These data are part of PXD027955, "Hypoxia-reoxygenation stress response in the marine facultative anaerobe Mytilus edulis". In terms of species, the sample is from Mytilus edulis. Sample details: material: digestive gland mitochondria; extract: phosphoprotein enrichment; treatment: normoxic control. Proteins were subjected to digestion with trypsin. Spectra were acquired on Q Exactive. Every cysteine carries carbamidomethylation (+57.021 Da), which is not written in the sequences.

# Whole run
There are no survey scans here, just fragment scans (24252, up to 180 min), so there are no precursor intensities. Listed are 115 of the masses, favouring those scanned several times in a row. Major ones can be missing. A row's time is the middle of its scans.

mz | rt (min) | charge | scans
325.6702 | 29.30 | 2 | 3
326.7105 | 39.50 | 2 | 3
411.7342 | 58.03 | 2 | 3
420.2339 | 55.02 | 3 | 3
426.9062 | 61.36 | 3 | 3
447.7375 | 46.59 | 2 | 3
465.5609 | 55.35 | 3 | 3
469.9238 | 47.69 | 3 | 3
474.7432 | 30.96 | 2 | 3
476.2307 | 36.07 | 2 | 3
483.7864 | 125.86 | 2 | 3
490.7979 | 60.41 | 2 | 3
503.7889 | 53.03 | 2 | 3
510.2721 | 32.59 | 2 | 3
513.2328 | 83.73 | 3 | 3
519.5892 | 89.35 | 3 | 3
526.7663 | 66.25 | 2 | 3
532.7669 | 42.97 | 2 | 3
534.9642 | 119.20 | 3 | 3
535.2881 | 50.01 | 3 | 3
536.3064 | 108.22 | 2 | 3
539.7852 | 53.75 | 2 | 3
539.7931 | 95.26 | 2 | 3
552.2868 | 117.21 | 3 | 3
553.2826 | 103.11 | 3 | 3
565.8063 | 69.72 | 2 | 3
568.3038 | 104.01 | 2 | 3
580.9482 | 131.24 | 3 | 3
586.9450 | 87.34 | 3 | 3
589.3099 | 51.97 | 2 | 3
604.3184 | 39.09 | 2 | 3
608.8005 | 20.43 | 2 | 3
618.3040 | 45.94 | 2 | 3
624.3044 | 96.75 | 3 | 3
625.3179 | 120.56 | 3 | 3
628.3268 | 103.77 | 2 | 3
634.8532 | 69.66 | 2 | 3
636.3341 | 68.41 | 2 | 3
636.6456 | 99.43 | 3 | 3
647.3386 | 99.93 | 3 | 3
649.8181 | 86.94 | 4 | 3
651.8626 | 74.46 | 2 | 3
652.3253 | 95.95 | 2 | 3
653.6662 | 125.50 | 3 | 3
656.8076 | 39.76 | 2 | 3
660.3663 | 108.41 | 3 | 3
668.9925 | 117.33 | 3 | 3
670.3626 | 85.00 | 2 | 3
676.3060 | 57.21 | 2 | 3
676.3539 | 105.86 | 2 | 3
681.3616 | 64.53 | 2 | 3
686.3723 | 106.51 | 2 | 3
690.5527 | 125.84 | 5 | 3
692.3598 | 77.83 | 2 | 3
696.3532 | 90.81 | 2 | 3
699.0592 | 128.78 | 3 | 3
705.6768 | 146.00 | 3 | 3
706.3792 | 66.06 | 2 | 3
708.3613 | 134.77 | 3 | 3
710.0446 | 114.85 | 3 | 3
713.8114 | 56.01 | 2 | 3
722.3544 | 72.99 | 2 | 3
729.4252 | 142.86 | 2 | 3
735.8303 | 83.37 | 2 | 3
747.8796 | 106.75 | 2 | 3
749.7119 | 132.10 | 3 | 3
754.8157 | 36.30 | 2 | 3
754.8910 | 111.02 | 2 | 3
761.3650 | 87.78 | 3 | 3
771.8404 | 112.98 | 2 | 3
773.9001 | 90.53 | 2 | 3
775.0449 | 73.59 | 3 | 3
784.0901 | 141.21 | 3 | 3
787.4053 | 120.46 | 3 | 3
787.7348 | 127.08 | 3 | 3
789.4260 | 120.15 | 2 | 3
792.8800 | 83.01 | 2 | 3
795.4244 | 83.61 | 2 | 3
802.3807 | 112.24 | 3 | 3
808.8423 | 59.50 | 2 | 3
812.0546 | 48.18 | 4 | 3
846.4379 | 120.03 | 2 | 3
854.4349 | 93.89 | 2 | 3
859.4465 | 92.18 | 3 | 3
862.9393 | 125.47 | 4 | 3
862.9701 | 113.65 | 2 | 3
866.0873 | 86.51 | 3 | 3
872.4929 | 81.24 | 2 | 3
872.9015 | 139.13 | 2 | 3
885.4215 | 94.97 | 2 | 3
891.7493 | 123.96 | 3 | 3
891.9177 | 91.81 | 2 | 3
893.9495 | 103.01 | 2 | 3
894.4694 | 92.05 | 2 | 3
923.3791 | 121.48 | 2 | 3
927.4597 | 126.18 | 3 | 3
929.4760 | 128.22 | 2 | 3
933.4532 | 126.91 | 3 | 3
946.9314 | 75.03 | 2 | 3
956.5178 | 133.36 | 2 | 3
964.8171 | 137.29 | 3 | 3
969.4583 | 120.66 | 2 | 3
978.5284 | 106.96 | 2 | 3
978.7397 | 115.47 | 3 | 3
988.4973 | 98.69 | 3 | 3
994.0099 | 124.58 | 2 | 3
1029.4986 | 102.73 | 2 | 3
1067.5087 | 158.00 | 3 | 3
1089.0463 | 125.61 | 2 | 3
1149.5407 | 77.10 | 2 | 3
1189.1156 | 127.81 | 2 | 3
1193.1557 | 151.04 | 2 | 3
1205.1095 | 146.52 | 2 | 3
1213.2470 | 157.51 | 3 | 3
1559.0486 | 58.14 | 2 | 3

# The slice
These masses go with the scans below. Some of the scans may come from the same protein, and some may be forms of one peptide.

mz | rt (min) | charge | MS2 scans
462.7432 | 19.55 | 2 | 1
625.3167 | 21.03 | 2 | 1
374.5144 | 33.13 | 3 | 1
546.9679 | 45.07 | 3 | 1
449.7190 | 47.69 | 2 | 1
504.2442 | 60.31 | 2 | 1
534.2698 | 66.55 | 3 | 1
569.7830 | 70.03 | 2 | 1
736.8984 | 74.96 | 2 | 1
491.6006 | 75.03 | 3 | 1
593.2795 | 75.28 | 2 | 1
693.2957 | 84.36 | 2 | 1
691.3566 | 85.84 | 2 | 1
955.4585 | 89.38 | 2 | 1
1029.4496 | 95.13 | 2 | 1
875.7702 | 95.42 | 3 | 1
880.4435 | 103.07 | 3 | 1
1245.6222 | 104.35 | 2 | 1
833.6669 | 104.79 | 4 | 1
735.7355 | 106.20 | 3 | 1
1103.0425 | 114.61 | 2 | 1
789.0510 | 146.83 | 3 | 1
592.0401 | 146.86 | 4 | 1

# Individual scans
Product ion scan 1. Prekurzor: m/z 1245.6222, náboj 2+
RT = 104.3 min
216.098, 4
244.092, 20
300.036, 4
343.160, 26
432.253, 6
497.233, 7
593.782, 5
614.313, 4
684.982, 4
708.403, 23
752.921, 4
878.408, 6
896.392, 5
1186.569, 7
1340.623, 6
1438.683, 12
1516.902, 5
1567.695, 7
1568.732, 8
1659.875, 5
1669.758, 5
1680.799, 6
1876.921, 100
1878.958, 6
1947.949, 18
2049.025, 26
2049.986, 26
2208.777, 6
Identified fragments: y3 +KER at 432.253, y5 +LY at 708.403, y11 at 1438.683, y12 +E at 1567.695, y13 +L at 1680.799, y15 +PV at 1876.921, y16 +A at 1947.949, y17 +T at 2049.025, b2 +NE at 244.092, b3 +V at 343.160, b6 +VTA at 614.313, a2 at 216.098
Interpretation: NEVVTAPVLEVEEEEDLYKER
Confidence: 0.99
Source protein: Transmembrane protein 143 (MEDL_32206, A0A8S3SL11)

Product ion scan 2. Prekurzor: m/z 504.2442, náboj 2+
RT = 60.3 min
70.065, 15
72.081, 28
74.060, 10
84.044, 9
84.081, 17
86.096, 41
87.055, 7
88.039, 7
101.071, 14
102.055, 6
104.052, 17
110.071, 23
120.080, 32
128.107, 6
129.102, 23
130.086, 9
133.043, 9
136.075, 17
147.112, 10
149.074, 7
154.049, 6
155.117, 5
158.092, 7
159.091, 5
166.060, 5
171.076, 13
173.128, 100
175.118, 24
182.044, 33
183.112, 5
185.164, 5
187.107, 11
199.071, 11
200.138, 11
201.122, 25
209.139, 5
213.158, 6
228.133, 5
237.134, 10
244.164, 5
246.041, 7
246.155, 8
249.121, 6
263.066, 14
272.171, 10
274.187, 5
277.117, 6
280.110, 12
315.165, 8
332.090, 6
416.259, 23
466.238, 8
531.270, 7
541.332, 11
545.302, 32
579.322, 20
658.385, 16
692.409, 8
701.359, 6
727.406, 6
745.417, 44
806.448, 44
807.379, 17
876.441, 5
Identified fragments: y1 +R at 175.118, y2 +A at 246.155, y4 +GL at 416.259, y5 +E at 545.302, y6 +I at 658.385, y7 +S at 745.417, b2 +DM(ox) at 263.066, y1-NH3 at 158.092, y7-H2O at 727.406, b2-CH4SO at 199.071, b3-H2O at 332.090, a1 at 88.039, imm(E-H2O) at 84.044, imm(L/I) at 86.096, imm(E) at 102.055, imm(M) at 104.052
Interpretation: DM(ox)SIEGLAR
Confidence: 0.99
Source protein: enoyl-CoA hydratase (MEDL_21747, A0A8S3RDS9)

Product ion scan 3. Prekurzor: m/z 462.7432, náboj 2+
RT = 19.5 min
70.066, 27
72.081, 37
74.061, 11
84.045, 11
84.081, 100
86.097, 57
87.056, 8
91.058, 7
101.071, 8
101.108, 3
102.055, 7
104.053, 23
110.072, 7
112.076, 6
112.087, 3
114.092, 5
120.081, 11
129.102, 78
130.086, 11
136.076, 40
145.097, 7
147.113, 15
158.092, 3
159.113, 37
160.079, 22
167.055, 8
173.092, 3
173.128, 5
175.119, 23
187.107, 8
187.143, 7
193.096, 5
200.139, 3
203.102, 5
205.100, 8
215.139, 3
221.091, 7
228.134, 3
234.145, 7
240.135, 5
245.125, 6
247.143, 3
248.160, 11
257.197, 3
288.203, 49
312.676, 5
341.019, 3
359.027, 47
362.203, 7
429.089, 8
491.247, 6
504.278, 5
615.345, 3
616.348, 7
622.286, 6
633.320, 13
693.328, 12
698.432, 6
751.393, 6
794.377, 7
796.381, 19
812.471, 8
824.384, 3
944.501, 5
Identified fragments: y1 +R at 175.119, y2 +I at 288.203, y4 +TD at 504.278, y5 +E at 633.320, y6 +Y at 796.381, y1-NH3 at 158.092, a1 at 101.108, imm(T) at 74.061, imm(E-H2O) at 84.045, imm(K-NH3) at 84.081, imm(L/I) at 86.097, imm(E) at 102.055, imm(R-NH3) at 112.087, imm(Y) at 136.076
Interpretation: KYETDIR
Confidence: 0.95
Source protein: Paramyosin (MEDL_24660, A0A8S3RM96)

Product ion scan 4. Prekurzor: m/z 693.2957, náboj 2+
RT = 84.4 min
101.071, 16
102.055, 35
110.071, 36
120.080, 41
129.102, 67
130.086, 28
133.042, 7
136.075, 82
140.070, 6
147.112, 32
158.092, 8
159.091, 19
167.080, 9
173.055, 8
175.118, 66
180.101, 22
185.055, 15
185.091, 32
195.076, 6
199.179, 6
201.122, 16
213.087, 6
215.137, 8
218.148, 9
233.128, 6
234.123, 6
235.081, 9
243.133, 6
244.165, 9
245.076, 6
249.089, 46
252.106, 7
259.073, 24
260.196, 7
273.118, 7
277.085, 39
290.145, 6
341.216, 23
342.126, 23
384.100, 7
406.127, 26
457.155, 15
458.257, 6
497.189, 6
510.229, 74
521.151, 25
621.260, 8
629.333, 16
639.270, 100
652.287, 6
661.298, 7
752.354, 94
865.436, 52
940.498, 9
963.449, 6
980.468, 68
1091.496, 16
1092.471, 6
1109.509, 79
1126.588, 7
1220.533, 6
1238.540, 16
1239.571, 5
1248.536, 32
Identified fragments: y1 +R at 175.118, y2 +D at 290.145, y4 +GY at 510.229, y5 +E at 639.270, y6 +L at 752.354, y7 +L at 865.436, y8 +D at 980.468, y9 +E at 1109.509, y10 +E at 1238.540, b2 +M(ox)E at 277.085, b3 +E at 406.127, b4 +D at 521.151, y1-NH3 at 158.092, y2-NH3 at 273.118, y5-H2O at 621.260, y8-NH3 at 963.449, y9-H2O at 1091.496, y9-NH3 at 1092.471, y10-H2O at 1220.533, b2-CH4SO at 213.087, b2-H2O at 259.073, b3-CH4SO at 342.126, b4-CH4SO at 457.155, a2 at 249.089, parent-CH4SO++ at 661.298, int. LE-CO at 215.137, int. LE at 243.133, int. ED at 245.076, imm(E) at 102.055, imm(Y) at 136.075
Interpretation: M(ox)EEDLLEGYDR
Confidence: 0.99
Source protein: Transmembrane protein 143 (MEDL_32206, A0A8S3SL11)

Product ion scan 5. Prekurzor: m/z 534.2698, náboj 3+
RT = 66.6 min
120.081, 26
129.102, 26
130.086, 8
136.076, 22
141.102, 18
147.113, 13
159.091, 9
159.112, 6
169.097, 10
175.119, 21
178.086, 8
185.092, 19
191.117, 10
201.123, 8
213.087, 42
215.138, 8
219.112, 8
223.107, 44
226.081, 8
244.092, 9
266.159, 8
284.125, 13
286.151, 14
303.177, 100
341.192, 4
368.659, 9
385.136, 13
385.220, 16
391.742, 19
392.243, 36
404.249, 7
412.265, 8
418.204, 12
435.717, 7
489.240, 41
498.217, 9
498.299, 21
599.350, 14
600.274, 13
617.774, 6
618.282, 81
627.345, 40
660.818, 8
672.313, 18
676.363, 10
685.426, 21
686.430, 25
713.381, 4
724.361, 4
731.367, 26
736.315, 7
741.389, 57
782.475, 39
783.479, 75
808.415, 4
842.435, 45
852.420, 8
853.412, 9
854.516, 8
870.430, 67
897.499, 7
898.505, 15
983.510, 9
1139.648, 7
Identified fragments: y1 +R at 175.119, y2 +Q at 303.177, y3 +D at 418.204, y4 +A at 489.240, y5 +E at 618.282, y6 +L at 731.367, b3 +IRD at 385.220, b4 +L at 498.299, b5 +E at 627.345, b6 +N at 741.389, b7 +E at 870.430, b7++ at 435.717, b8 +L at 983.510, y2-NH3 at 286.151, y5-H2O at 600.274, b6-NH3 at 724.361, b7-H2O at 852.420, b7-NH3 at 853.412, a5 at 599.350, a7 at 842.435, int. EN-H2O at 226.081, int. EN at 244.092
Interpretation: IRDLENELEADQR
Confidence: 0.99
Source protein: Paramyosin (MEDL_24660, A0A8S3RM96)

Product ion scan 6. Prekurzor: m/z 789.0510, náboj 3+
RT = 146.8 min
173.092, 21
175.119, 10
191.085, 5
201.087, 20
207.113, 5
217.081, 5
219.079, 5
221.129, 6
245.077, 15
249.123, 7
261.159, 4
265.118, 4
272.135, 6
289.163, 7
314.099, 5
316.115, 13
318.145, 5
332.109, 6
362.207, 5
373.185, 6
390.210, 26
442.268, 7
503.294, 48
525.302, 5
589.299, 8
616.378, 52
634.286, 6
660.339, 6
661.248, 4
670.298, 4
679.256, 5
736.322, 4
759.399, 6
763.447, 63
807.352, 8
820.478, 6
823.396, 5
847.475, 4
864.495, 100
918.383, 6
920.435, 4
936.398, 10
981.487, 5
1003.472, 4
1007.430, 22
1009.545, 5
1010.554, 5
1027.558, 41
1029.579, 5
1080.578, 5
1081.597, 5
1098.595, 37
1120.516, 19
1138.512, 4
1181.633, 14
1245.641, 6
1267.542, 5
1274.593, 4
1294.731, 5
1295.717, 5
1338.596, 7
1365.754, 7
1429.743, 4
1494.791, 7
Identified fragments: y1 +R at 175.119, y2 +N at 289.163, y3 +T at 390.210, y4 +L at 503.294, y5 +L at 616.378, y6 +F at 763.447, y7 +T at 864.495, y8 +Y at 1027.558, y9 +A at 1098.595, y10 +M(ox) at 1245.641, y12 +AL at 1429.743, b2 +AE at 201.087, b3 +D at 316.115, b6 +ESF at 679.256, b7 +K at 807.352, b8 +E at 936.398, b9 +A at 1007.430, b10 +L at 1120.516, b11 +M(ox) at 1267.542, b11++ at 634.286, b12 +A at 1338.596, y2-NH3 at 272.135, y3-NH3 at 373.185, y7-NH3 at 847.475, y8-H2O at 1009.545, y9-H2O at 1080.578, y10-CH4SO at 1181.633, y12-CH4SO at 1365.754, y13-CH4SO at 1494.791, b6-H2O at 661.248, b8-H2O at 918.383, b12-CH4SO at 1274.593, a2 at 173.092, int. M(ox)A-CO at 191.085, int. ES at 217.081, int. M(ox)A at 219.079, int. TF-CO at 221.129, int. ED at 245.077, int. TF at 249.123, int. FL at 261.159, int. YT at 265.118, int. DES-H2O at 314.099, int. DES at 332.109, int. TFL at 362.207, int. KEAL at 442.268, y8-H2O M+1 at 1010.554
Interpretation: AEDESFKEALM(ox)AYTFLLTNR
Confidence: 0.99
Source protein: Transmembrane protein 143 (MEDL_32206, A0A8S3SL11)

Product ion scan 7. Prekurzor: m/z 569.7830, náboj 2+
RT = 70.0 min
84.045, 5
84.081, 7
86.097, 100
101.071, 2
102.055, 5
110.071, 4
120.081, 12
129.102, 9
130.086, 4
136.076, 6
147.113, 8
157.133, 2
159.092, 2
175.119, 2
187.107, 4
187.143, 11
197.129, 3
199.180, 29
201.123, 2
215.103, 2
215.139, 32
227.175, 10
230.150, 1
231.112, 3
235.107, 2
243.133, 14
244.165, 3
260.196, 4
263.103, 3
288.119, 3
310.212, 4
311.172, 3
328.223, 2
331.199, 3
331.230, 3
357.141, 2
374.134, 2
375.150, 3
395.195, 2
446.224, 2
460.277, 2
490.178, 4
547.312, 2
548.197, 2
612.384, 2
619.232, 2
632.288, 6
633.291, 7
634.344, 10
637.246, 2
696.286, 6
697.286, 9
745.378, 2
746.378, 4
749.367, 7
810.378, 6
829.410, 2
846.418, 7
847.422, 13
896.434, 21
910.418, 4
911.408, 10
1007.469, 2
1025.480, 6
Identified fragments: y1 +K at 147.113, y2 +I at 260.196, y3 +A at 331.230, y4 +E at 460.277, y5 +S at 547.312, y6 +S at 634.344, y7 +D at 749.367, y8 +F at 896.434, y9 +E at 1025.480, b2 +IE at 243.133, y1-H2O at 129.102, y1-NH3 at 130.086, y9-H2O at 1007.469, a2 at 215.139, int. FD-CO at 235.107, int. FD at 263.103, int. SEA at 288.119, int. SSEA at 375.150, imm(E-H2O) at 84.045, imm(K-NH3) at 84.081, imm(L/I) at 86.097, imm(E) at 102.055, imm(F) at 120.081
Interpretation: IEFDSSEAIK
Confidence: 0.99
Source protein: Transmembrane protein 143 (MEDL_32206, A0A8S3SL11)
Probable co-eluting peptide: LITLGEDM(ox)TK, 2+, precursor 568.80. Ions: b2 at 227.175, b3 at 328.223, y3 at 395.195, y6 at 696.286, y8 at 910.418

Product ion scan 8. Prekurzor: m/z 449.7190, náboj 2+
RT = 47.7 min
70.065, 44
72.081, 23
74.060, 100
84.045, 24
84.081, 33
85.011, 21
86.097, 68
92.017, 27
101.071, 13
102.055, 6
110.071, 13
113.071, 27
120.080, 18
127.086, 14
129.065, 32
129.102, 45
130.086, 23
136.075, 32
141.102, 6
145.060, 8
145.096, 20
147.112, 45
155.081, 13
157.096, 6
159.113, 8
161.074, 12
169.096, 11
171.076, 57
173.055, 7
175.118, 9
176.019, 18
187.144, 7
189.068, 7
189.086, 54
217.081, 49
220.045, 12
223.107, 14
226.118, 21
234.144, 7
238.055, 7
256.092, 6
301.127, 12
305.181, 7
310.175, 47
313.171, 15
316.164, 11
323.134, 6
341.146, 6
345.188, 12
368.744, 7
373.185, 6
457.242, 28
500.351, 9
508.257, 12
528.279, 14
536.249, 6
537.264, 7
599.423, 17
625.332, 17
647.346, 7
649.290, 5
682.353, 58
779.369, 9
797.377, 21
Identified fragments: y1 +K at 147.112, y2 +Y at 310.175, y3 +F at 457.242, y4 +A at 528.279, y5 +P at 625.332, y5++ at 313.171, y6 +G at 682.353, y7 +D at 797.377, b2 +TD at 217.081, y1-H2O at 129.102, y1-NH3 at 130.086, y7-H2O at 779.369, b3-H2O at 256.092, a1 at 74.060, a2 at 189.086, int. GP-CO at 127.086, int. PA-CO at 141.102, int. DG-CO at 145.060, int. GP at 155.081, int. PA at 169.096, int. DG at 173.055, int. GPA at 226.118, int. PAF at 316.164, int. DGPA at 341.146, int. GPAF at 373.185, imm(P) at 70.065, imm(K-NH3) at 84.081, imm(F) at 120.080, imm(Y) at 136.075
Interpretation: TDGPAFYK
Confidence: 0.99
Source protein: Transmembrane protein 143 (MEDL_32206, A0A8S3SL11)

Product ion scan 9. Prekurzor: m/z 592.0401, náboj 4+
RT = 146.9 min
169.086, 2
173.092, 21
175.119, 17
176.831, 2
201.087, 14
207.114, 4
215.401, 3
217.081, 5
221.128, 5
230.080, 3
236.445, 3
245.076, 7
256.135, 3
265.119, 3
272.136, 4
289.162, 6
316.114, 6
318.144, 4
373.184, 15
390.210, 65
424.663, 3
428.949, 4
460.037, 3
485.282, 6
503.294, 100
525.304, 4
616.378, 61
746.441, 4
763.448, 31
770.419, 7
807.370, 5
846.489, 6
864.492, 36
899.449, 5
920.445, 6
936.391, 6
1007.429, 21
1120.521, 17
The same neutral mass as scan 6, in a different charge state and at about the same time. The peaks in common include scan 6's b10, y1, y2, y3, y4, y5, y6 and y7.
Identified fragments: y1 +R at 175.119, y2 +N at 289.162, y3 +T at 390.210, y4 +L at 503.294, y5 +L at 616.378, y6 +F at 763.448, y7 +T at 864.492, b2 +AE at 201.087, b3 +D at 316.114, b8 at 936.391, b9 +A at 1007.429, b10 +L at 1120.521, y2-NH3 at 272.136, y3-NH3 at 373.184, y4-H2O at 485.282, y7-H2O at 846.489, a2 at 173.092, int. ES at 217.081, int. ED at 245.076, int. YT at 265.119
Interpretation: AEDESFKEALM(ox)AYTFLLTNR
Confidence: 0.99
Source protein: Transmembrane protein 143 (MEDL_32206, A0A8S3SL11)

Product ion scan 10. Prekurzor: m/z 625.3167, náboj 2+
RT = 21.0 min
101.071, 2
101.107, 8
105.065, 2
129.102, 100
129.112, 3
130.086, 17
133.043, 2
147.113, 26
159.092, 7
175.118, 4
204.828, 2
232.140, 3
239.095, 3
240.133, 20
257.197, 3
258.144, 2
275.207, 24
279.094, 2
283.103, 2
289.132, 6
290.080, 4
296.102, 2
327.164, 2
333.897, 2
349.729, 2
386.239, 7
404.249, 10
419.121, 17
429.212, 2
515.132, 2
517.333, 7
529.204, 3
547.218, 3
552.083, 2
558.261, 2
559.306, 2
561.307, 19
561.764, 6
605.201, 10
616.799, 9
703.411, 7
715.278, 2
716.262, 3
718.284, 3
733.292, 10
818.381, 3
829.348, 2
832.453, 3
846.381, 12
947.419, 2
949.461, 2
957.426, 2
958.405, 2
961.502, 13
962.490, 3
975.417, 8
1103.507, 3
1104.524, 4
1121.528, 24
Identified fragments: y1 +K at 147.113, y2 +K at 275.207, y3 +E at 404.249, y4 +I at 517.333, y5 +W at 703.411, y6 +E at 832.453, y7 +E at 961.502, y8 +C at 1121.528, b2 +KC at 289.132, b4 +EE at 547.218, b5 +W at 733.292, b6 +I at 846.381, b7 +E at 975.417, b8 +K at 1103.507, y1-H2O at 129.102, y1-NH3 at 130.086, y2-H2O at 257.197, y3-H2O at 386.239, b4-H2O at 529.204, b5-H2O at 715.278, b5-NH3 at 716.262, b6-NH3 at 829.348, a1 at 101.107, a6 at 818.381, parent-NH3++ at 616.799, int. EK-H2O at 240.133, int. EK at 258.144, int. CE at 290.080, int. CEE at 419.121, int. EWI at 429.212, int. CEEW at 605.201, imm(C(cam)) at 133.043, imm(W) at 159.092
Interpretation: KCEEWIEKK
Confidence: 0.99
Source protein: Transmembrane protein 143 (MEDL_32206, A0A8S3SL11)

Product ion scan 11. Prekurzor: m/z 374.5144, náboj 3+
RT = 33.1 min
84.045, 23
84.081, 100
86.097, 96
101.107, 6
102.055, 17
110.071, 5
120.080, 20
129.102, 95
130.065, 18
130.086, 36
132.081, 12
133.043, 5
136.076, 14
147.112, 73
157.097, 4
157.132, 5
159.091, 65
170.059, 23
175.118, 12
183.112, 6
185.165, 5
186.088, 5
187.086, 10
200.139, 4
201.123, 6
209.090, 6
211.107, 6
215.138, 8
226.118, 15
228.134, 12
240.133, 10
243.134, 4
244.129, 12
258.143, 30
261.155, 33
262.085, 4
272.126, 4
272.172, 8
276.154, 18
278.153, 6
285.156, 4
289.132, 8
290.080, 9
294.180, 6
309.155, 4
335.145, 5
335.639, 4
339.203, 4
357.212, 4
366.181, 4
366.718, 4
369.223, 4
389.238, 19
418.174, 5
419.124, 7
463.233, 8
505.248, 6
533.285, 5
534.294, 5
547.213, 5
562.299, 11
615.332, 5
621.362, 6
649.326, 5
Against scan 10, the neutral mass is about 128.10 Da lighter. Shared peaks include scan 10's b2, b4 and y1. Shifted by that mass: that scan's y3 to 276.154 (y2 here), y4 to 389.238 (y3 here).
Identified fragments: y1 +K at 147.112, y2 +E at 276.154, y3 +I at 389.238, b2 +KC at 289.132, b3 +E at 418.174, b4 +E at 547.213, y1-H2O at 129.102, y1-NH3 at 130.086, y2-H2O at 258.143, a1 at 101.107, int. CEE at 419.124, imm(E-H2O) at 84.045, imm(K-NH3) at 84.081, imm(L/I) at 86.097, imm(E) at 102.055, imm(C(cam)) at 133.043, imm(W) at 159.091
Interpretation: KCEEWIEK
Confidence: 0.99
Source protein: Transmembrane protein 143 (MEDL_32206, A0A8S3SL11)

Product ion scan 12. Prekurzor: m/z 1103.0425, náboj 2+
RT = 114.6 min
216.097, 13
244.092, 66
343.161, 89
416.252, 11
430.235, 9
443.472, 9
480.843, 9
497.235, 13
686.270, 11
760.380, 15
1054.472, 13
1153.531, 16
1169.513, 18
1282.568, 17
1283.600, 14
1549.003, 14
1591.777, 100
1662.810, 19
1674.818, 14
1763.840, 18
Against scan 1, this peptide measures about 285.16 Da lighter. Shared peaks include that scan's b2 and b3. Shifted by that mass: scan 1's y11 to 1153.531 (y9 here), y15 to 1591.777 (y13 here), y16 to 1662.810 (y14 here), y17 to 1763.840 (y15 here).
Identified fragments: y8 at 1054.472, y9 +V at 1153.531, y10 +E at 1282.568, y13 +PVL at 1591.777, y14 +A at 1662.810, y15 +T at 1763.840, b2 +NE at 244.092, b3 +V at 343.161, a2 at 216.097
Interpretation: NEVVTAPVLEVEEEEDLYK
Confidence: 0.90
Source protein: Transmembrane protein 143 (MEDL_32206, A0A8S3SL11)

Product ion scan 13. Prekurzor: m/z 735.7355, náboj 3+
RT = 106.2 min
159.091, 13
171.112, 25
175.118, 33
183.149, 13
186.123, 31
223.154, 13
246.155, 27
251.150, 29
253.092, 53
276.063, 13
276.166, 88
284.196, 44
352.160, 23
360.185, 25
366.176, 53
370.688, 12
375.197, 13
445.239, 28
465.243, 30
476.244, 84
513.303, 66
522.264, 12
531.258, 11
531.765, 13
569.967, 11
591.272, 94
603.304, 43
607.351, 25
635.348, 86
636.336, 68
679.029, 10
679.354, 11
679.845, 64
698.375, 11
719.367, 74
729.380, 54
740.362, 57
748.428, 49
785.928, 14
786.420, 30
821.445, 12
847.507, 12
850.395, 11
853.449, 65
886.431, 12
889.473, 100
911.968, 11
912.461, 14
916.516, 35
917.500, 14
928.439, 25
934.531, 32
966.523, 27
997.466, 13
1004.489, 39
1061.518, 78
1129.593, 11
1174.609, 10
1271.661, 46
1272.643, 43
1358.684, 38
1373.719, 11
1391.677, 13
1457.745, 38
Identified fragments: y1 +R at 175.118, y2 +T at 276.166, y4 +AE at 476.244, y5 +D at 591.272, y6 +K at 719.367, y6++ at 360.185, y8 +GL at 889.473, y8++ at 445.239, y9 +D at 1004.489, y10 +G at 1061.518, y10++ at 531.258, y11 +L at 1174.609, y12 +P at 1271.661, y12++ at 636.336, y13 +S at 1358.684, y13++ at 679.845, y14 +V at 1457.745, y14++ at 729.380, y15++ +I at 785.928, y17++ +DH at 911.968, y19+++ +LV at 679.029, b2 +IG at 171.112, b3 +L at 284.196, b6 +VDH at 635.348, b7 +I at 748.428, b8 +V at 847.507, b9 +S at 934.531, b14 at 1373.719, y10-H2O++ at 522.264, b9-H2O at 916.516, a6 at 607.351, int. HI-CO at 223.154, int. HI at 251.150, int. DH at 253.092, int. VDH at 352.160, int. DHI at 366.176, int. LVDH at 465.243, y10++ M+1 at 531.765, y17++ M+1 at 912.461
Interpretation: IGLVDHIVSPLGDGLKDAETR
Confidence: 0.99
Source protein: enoyl-CoA hydratase (MEDL_21747, A0A8S3RDS9)

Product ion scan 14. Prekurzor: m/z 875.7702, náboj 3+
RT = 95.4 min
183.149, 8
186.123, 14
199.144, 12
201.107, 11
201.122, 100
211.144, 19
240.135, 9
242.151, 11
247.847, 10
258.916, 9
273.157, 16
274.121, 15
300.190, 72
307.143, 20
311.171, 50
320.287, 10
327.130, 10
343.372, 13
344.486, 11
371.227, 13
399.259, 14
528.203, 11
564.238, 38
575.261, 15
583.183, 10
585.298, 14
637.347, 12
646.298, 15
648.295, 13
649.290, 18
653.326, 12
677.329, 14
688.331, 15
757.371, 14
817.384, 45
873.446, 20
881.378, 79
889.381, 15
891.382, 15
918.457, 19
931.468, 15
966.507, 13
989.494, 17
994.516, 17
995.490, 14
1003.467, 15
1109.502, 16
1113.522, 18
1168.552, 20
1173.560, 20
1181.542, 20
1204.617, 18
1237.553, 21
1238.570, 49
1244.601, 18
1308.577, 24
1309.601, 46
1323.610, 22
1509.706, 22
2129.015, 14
Identified fragments: y2 +CK at 307.143, y4 +EQ at 564.238, y5 +L at 677.329, y7 +GM(ox) at 881.378, y9 +DI at 1109.502, y11 +GA at 1237.553, y12 +A at 1308.577, y21++ at 1113.522, b2 +SI at 201.122, b3 +V at 300.190, b4 +V at 399.259, y7-CH4SO at 817.384, y11-CH4SO at 1173.560, y12-NH3++ at 646.298, int. IAG at 242.151, int. SGK at 273.157, int. PGCFI at 575.261
Interpretation: SIVVASGKPGCFIAGADIGM(ox)LEQCK via the M+1 peak
Confidence: 0.90
Source protein: enoyl-CoA hydratase (MEDL_21747, A0A8S3RDS9)

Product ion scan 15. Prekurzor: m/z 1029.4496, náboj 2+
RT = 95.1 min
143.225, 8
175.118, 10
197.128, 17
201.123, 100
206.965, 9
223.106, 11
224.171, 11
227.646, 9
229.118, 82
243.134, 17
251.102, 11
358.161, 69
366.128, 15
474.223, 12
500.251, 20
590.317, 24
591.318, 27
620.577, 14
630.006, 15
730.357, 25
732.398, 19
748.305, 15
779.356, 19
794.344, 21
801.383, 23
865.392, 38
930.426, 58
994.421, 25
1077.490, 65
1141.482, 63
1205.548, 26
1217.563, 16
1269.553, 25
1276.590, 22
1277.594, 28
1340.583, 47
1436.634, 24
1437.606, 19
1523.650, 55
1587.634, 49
Identified fragments: y1 +R at 175.118, y6 at 794.344, y7 +A at 865.392, y8 +E at 994.421, y9 +F at 1141.482, y10 +Q at 1269.553, y11 +A at 1340.583, y13 +SC at 1587.634, b2 +DL at 229.118, b3 +E at 358.161, y7-CH4SO at 801.383, y8-CH4SO at 930.426, y9-CH4SO at 1077.490, y10-CH4SO at 1205.548, y11-CH4SO at 1276.590, y13-CH4SO at 1523.650, a2 at 201.123, int. LE at 243.134, y11-CH4SO M+1 at 1277.594
Interpretation: DLELSCAQFEATEQNM(ox)R
Confidence: 0.99
Source protein: Paramyosin (MEDL_24660, A0A8S3RM96)

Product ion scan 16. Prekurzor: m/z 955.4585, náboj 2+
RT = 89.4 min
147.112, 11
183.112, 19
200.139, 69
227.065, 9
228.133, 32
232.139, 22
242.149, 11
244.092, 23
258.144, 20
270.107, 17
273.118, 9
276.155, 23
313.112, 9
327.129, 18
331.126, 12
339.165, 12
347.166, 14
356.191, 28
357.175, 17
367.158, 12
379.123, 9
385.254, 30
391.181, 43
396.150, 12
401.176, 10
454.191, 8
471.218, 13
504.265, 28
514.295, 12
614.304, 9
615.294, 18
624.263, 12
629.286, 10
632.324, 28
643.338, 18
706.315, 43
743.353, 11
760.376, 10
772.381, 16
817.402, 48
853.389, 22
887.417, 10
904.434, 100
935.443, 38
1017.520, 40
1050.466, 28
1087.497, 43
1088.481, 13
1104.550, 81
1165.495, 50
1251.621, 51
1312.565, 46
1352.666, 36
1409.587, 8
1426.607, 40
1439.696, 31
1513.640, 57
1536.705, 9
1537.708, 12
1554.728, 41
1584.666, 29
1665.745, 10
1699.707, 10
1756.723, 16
Identified fragments: y1 +K at 147.112, y2 +E at 276.155, y3 +D at 391.181, y4 +I at 504.265, y5 +Q at 632.324, y6 +Q at 760.376, y7 +G at 817.402, y8 +S at 904.434, y9 +L at 1017.520, y10 +S at 1104.550, y11 +F at 1251.621, y12 +T at 1352.666, y13 +S at 1439.696, y14 +D at 1554.728, b2 +NL at 228.133, b3 +Q at 356.191, b4 +D at 471.218, y2-H2O at 258.144, y5-NH3 at 615.294, y6-NH3 at 743.353, y14-H2O at 1536.705, y14-NH3 at 1537.708, y15-NH3 at 1665.745, b3-NH3 at 339.165, b4-NH3 at 454.191, a2 at 200.139, int. LQ at 242.149, int. QD at 244.092, int. SGQ at 273.118, int. QDS-H2O at 313.112, int. QDS at 331.126, int. LQD at 357.175, int. SGQQ at 401.176
Interpretation: NLQDSTFSLSGQQIDEK
Confidence: 0.99
Source protein: dihydropyrimidinase (MEDL_35967, A0A8S3SMY3)

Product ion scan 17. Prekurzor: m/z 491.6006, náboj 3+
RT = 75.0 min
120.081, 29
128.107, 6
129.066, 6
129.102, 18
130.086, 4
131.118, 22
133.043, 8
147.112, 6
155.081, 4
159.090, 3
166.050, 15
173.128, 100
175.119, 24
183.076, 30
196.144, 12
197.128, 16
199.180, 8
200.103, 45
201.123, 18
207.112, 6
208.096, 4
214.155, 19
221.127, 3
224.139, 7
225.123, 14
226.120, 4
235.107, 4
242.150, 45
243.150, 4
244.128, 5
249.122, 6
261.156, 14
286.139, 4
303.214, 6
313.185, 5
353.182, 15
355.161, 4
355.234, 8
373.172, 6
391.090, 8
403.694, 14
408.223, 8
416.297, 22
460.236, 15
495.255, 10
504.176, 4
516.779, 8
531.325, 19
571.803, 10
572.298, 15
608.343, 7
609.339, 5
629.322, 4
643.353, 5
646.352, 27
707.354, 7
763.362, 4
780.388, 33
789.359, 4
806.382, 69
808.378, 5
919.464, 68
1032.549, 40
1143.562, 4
Identified fragments: y1 +R at 175.119, y2 +K at 303.214, y3 +L at 416.297, y4 +D at 531.325, y5 +D at 646.352, y6 +C at 806.382, y6++ at 403.694, y7 +L at 919.464, y7++ at 460.236, y8 +I at 1032.549, y8++ at 516.779, b2 +AQ at 200.103, b3 +L at 313.185, y5-NH3 at 629.322, y6-NH3 at 789.359, y9-H2O++ at 571.803, y9-NH3++ at 572.298, b2-NH3 at 183.076, int. QL-CO at 214.155, int. QL at 242.150, int. LQI at 355.234, int. CDD at 391.090, int. LCDD at 504.176, imm(C(cam)) at 133.043
Interpretation: AQLQILCDDLKR
Confidence: 0.99
Source protein: Paramyosin (MEDL_24660, A0A8S3RM96)
Probable co-eluting peptide: SLGDISFNK, 2+, precursor 490.76. Ions: y1 at 147.112, b2 at 201.123, y2 at 261.156, b4 at 373.172, y3 at 408.223, y4 at 495.255, y5 at 608.343, y7 at 780.388

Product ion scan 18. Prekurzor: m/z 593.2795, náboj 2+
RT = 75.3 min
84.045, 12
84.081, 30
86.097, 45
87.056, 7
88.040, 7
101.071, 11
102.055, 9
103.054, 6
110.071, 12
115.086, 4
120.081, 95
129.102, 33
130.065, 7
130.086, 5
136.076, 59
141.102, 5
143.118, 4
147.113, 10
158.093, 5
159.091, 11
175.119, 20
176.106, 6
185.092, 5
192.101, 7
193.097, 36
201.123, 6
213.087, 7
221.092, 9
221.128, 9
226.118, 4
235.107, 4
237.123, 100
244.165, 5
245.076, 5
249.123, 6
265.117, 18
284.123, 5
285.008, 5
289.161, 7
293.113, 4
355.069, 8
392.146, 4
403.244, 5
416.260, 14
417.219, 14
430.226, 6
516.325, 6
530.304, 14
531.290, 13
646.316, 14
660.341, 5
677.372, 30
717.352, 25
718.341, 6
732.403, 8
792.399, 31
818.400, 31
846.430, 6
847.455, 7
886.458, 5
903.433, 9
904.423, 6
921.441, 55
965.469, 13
Identified fragments: y1 +R at 175.119, y2 +N at 289.161, y3 +Q at 417.219, y4 +I at 530.304, y5 +F at 677.372, y6 +D at 792.399, y7 +E at 921.441, b2 +TY at 265.117, y1-NH3 at 158.093, y5-NH3 at 660.341, y7-H2O at 903.433, y7-NH3 at 904.423, a2 at 237.123, int. ED at 245.076, int. YE at 293.113, int. EDF at 392.146, imm(E-H2O) at 84.045, imm(L/I) at 86.097, imm(N) at 87.056, imm(D) at 88.040, imm(Q) at 101.071, imm(E) at 102.055, imm(F) at 120.081, imm(Y) at 136.076
Interpretation: TYEDFIQNR
Confidence: 0.99
Source protein: Lysophospholipid acyltransferase 7 (MEDL_12500, A0A8S3QXT4)

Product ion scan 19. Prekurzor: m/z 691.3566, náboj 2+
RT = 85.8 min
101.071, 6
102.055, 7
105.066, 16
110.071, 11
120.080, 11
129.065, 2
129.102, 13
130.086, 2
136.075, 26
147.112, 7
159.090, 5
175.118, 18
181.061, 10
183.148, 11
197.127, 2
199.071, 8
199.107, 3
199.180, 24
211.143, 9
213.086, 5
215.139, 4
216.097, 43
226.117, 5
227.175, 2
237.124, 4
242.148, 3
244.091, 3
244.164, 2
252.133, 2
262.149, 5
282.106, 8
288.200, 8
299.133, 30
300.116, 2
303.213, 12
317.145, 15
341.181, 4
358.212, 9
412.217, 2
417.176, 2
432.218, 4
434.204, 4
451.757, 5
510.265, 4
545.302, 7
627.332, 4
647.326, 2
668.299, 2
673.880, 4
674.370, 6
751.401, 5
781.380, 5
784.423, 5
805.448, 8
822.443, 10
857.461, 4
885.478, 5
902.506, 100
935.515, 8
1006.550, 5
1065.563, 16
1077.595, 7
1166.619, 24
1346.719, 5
Identified fragments: y1 +R at 175.118, y3 +QE at 432.218, y4 +I at 545.302, y6 +LF at 805.448, y7 +P at 902.506, y7++ at 451.757, y8 +Y at 1065.563, y9 +T at 1166.619, b2 +SQ at 216.097, b3 +T at 317.145, y7-NH3 at 885.478, b2-NH3 at 199.071, b3-H2O at 299.133, b3-NH3 at 300.116, int. PL-CO at 183.148, int. PL at 211.143, int. IQ at 242.148, int. PLF at 358.212, imm(Q) at 101.071, imm(E) at 102.055, imm(F) at 120.080, imm(Y) at 136.075
Interpretation: SQTYPLFIQER
Confidence: 0.99
Source protein: EMC7 (MEDL_524, A0A8S3PMP3)

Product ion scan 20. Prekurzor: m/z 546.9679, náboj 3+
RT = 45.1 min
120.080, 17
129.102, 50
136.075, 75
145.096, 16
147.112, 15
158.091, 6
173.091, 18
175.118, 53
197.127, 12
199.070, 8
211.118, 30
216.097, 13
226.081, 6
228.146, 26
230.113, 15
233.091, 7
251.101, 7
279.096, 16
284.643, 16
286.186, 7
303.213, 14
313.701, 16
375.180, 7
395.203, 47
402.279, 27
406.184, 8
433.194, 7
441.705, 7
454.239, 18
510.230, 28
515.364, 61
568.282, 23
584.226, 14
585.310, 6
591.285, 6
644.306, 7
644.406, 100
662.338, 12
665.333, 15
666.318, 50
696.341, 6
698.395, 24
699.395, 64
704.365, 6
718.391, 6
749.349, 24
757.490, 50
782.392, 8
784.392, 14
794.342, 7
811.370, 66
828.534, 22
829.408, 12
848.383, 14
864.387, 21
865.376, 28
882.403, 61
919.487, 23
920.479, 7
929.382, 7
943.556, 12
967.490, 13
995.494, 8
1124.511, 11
Identified fragments: y1 +R at 175.118, y2 +K at 303.213, y3 +V at 402.279, y4 +I at 515.364, y5 +E at 644.406, y6 +L at 757.490, y7 +A at 828.534, y8 +D at 943.556, b2 +AR at 228.146, b4 +PE at 454.239, b5 +N at 568.282, b5++ at 284.643, b6 +Q at 696.341, b7 +D at 811.370, b7++ at 406.184, b8 +A at 882.403, b8++ at 441.705, b9 +L at 995.494, y1-NH3 at 158.091, y2-NH3 at 286.186, y5-H2O++ at 313.701, b2-NH3 at 211.118, b7-NH3 at 794.342, b8-H2O at 864.387, b8-NH3 at 865.376, b8-NH3++ at 433.194, a9 at 967.490, int. PENQD at 584.226
Interpretation: ARPENQDALEIVKR
Confidence: 0.99
Source protein: enoyl-CoA hydratase (MEDL_21747, A0A8S3RDS9)

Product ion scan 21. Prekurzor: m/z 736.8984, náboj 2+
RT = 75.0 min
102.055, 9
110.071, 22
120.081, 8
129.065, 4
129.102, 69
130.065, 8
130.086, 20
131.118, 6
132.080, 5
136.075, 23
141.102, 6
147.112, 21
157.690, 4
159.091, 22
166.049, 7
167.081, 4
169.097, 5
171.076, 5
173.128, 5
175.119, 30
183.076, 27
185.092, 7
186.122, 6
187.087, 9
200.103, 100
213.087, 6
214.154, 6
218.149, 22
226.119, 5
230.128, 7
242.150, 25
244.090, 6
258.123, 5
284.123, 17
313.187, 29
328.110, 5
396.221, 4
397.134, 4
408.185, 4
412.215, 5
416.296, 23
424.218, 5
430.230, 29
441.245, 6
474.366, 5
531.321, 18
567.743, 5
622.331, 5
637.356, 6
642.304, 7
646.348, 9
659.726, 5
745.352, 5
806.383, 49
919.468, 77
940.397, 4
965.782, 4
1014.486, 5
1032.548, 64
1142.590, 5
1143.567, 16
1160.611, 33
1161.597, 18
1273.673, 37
Same neutral mass as scan 17, in a different charge state and at about the same time. The peaks in common include that scan's b3, y1, y3, y4, y5, y6, y7 and y8.
Identified fragments: y1 +R at 175.119, y3 +LK at 416.296, y4 +D at 531.321, y5 +D at 646.348, y6 +C at 806.383, y7 +L at 919.468, y8 +I at 1032.548, y9 +Q at 1160.611, y10++ +L at 637.356, b2 +AQ at 200.103, b3 +L at 313.187, b4 +Q at 441.245, y9-H2O at 1142.590, y9-NH3 at 1143.567, b2-NH3 at 183.076, b4-NH3 at 424.218, int. QL-CO at 214.154, int. QL at 242.150
Interpretation: AQLQILCDDLKR
Confidence: 0.99
Source protein: Paramyosin (MEDL_24660, A0A8S3RM96)

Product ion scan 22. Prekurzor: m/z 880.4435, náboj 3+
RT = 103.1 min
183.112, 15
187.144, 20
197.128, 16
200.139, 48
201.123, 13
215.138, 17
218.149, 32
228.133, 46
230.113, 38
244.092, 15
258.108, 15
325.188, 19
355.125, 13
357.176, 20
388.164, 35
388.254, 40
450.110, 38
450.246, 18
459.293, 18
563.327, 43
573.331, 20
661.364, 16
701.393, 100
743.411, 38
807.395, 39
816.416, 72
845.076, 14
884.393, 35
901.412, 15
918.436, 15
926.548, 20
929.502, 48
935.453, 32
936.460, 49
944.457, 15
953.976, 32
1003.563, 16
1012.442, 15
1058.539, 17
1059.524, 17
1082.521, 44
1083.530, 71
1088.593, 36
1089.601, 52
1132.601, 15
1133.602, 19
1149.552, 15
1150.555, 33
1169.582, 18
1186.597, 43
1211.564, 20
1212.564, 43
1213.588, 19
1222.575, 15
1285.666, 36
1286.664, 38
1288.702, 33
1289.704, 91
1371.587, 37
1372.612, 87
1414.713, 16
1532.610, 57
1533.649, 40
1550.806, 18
Identified fragments: y2 +AK at 218.149, y4 +GL at 388.254, y5 +A at 459.293, y6 +N at 573.331, y8 +GA at 701.393, y9 +D at 816.416, y10 +L at 929.502, y11 +E at 1058.539, y12 +Q at 1186.597, y13 +V at 1285.666, y18++ at 953.976, b2 +LT at 215.138, b22++ at 1211.564, y2-H2O at 200.139, y2-NH3 at 201.123, y12-NH3 at 1169.582, b2-H2O at 197.128, b3-H2O at 325.188, a2 at 187.144, int. DGA at 244.092, int. DLQ at 357.176, y13 M+1 at 1286.664
Interpretation: LTQENFDLQHQVQELDGANAGLAK
Confidence: 0.99
Source protein: Paramyosin (MEDL_24660, A0A8S3RM96)

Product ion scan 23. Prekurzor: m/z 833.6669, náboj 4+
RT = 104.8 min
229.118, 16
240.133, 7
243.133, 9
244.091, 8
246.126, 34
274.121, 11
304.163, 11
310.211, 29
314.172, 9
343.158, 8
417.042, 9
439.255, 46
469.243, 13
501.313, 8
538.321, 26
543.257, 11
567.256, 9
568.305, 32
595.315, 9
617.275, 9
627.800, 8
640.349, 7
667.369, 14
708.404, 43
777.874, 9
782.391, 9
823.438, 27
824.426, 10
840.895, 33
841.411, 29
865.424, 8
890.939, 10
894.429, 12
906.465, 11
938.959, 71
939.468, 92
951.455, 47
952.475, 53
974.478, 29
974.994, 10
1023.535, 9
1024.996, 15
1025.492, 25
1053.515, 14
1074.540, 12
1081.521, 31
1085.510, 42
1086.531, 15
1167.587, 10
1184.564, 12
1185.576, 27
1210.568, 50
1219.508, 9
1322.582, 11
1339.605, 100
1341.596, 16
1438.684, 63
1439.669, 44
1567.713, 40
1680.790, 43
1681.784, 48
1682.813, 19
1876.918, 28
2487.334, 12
Compared with scan 1, the neutral mass is about 841.41 Da heavier. The peaks in common include that scan's y5, y11, y12, y13 and y15. Shifted by that mass: that scan's b2 to 1085.510 (b10 here), b3 to 1184.564 (b11 here).
Identified fragments: y2 +ER at 304.163, y4 +YK at 595.315, y5 +L at 708.404, y6 +D at 823.438, y7 +E at 952.475, y8 +E at 1081.521, y9 +E at 1210.568, y10 +E at 1339.605, y11 +V at 1438.684, y12 +E at 1567.713, y13 +L at 1680.790, y13++ at 840.895, y15 +PV at 1876.918, y15++ at 938.959, y16++ +A at 974.478, y17++ +T at 1024.996, y18++ +V at 1074.540, b3 +LAE at 314.172, b6 +TSD at 617.275, b10 at 1085.510, b10++ at 543.257, b11 +V at 1184.564, y10-NH3 at 1322.582, b8-H2O at 824.426, int. EV at 229.118, int. LE at 243.133, int. NE at 244.091, int. PVL at 310.211, int. PVLE at 439.255, int. PKNE at 469.243, int. PVLEV at 538.321, int. PKNEV at 568.305, int. PVLEVE at 667.369, y15++ M+1 at 939.468, y17++ M+1 at 1025.492, y13 M+1 at 1681.784
Interpretation: LAETSDPKNEVVTAPVLEVEEEEDLYKER
Confidence: 0.99
Source protein: Transmembrane protein 143 (MEDL_32206, A0A8S3SL11)

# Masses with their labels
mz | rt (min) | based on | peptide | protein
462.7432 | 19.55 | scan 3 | KYETDIR | Paramyosin (A0A8S3RM96)
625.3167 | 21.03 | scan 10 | KCEEWIEKK | Transmembrane protein 143 (A0A8S3SL11)
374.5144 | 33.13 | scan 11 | KCEEWIEK | Transmembrane protein 143 (A0A8S3SL11)
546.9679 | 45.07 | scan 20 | ARPENQDALEIVKR | enoyl-CoA hydratase (A0A8S3RDS9)
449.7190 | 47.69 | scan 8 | TDGPAFYK | Transmembrane protein 143 (A0A8S3SL11)
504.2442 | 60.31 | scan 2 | DM(ox)SIEGLAR | enoyl-CoA hydratase (A0A8S3RDS9)
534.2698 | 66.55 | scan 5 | IRDLENELEADQR | Paramyosin (A0A8S3RM96)
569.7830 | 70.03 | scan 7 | IEFDSSEAIK | Transmembrane protein 143 (A0A8S3SL11)
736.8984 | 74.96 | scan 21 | AQLQILCDDLKR | Paramyosin (A0A8S3RM96)
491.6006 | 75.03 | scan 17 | AQLQILCDDLKR | Paramyosin (A0A8S3RM96)
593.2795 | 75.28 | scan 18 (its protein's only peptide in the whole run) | TYEDFIQNR | Lysophospholipid acyltransferase 7 (A0A8S3QXT4) (rests on one peptide)
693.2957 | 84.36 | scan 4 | M(ox)EEDLLEGYDR | Transmembrane protein 143 (A0A8S3SL11)
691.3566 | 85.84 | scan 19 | SQTYPLFIQER | EMC7 (A0A8S3PMP3)
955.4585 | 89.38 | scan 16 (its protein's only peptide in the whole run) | NLQDSTFSLSGQQIDEK | dihydropyrimidinase (A0A8S3SMY3) (rests on one peptide)
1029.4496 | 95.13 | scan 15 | DLELSCAQFEATEQNM(ox)R | Paramyosin (A0A8S3RM96)
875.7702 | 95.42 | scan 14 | SIVVASGKPGCFIAGADIGM(ox)LEQCK via the M+1 peak | enoyl-CoA hydratase (A0A8S3RDS9)
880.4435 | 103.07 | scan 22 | LTQENFDLQHQVQELDGANAGLAK | Paramyosin (A0A8S3RM96)
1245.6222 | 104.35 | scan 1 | NEVVTAPVLEVEEEEDLYKER | Transmembrane protein 143 (A0A8S3SL11)
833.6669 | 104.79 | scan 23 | LAETSDPKNEVVTAPVLEVEEEEDLYKER | Transmembrane protein 143 (A0A8S3SL11)
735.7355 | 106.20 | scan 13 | IGLVDHIVSPLGDGLKDAETR | enoyl-CoA hydratase (A0A8S3RDS9)
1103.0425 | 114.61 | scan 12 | NEVVTAPVLEVEEEEDLYK | Transmembrane protein 143 (A0A8S3SL11)
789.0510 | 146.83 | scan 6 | AEDESFKEALM(ox)AYTFLLTNR | Transmembrane protein 143 (A0A8S3SL11)
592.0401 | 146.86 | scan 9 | AEDESFKEALM(ox)AYTFLLTNR | Transmembrane protein 143 (A0A8S3SL11)

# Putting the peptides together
- Scans 1, 4, 6, 7, 8, 9, 10, 11, 12 and 23: 9 peptides of Transmembrane protein 143 (MEDL_32206, A0A8S3SL11). These scans cover residues 49-77, 234-241, 366-385, 412-420, 425-434 and 472-482 of its 505 residues.
- Scans 2, 13, 14 and 20: 4 peptides of enoyl-CoA hydratase (MEDL_21747, A0A8S3RDS9). These scans cover residues 86-110, 214-234, 392-400 and 604-617 of its 722 residues.
- Scans 3, 5, 15, 17, 21 and 22: 5 peptides of Paramyosin (MEDL_24660, A0A8S3RM96). These scans cover residues 103-119, 206-229, 232-243, 544-550 and 746-758 of its 869 residues.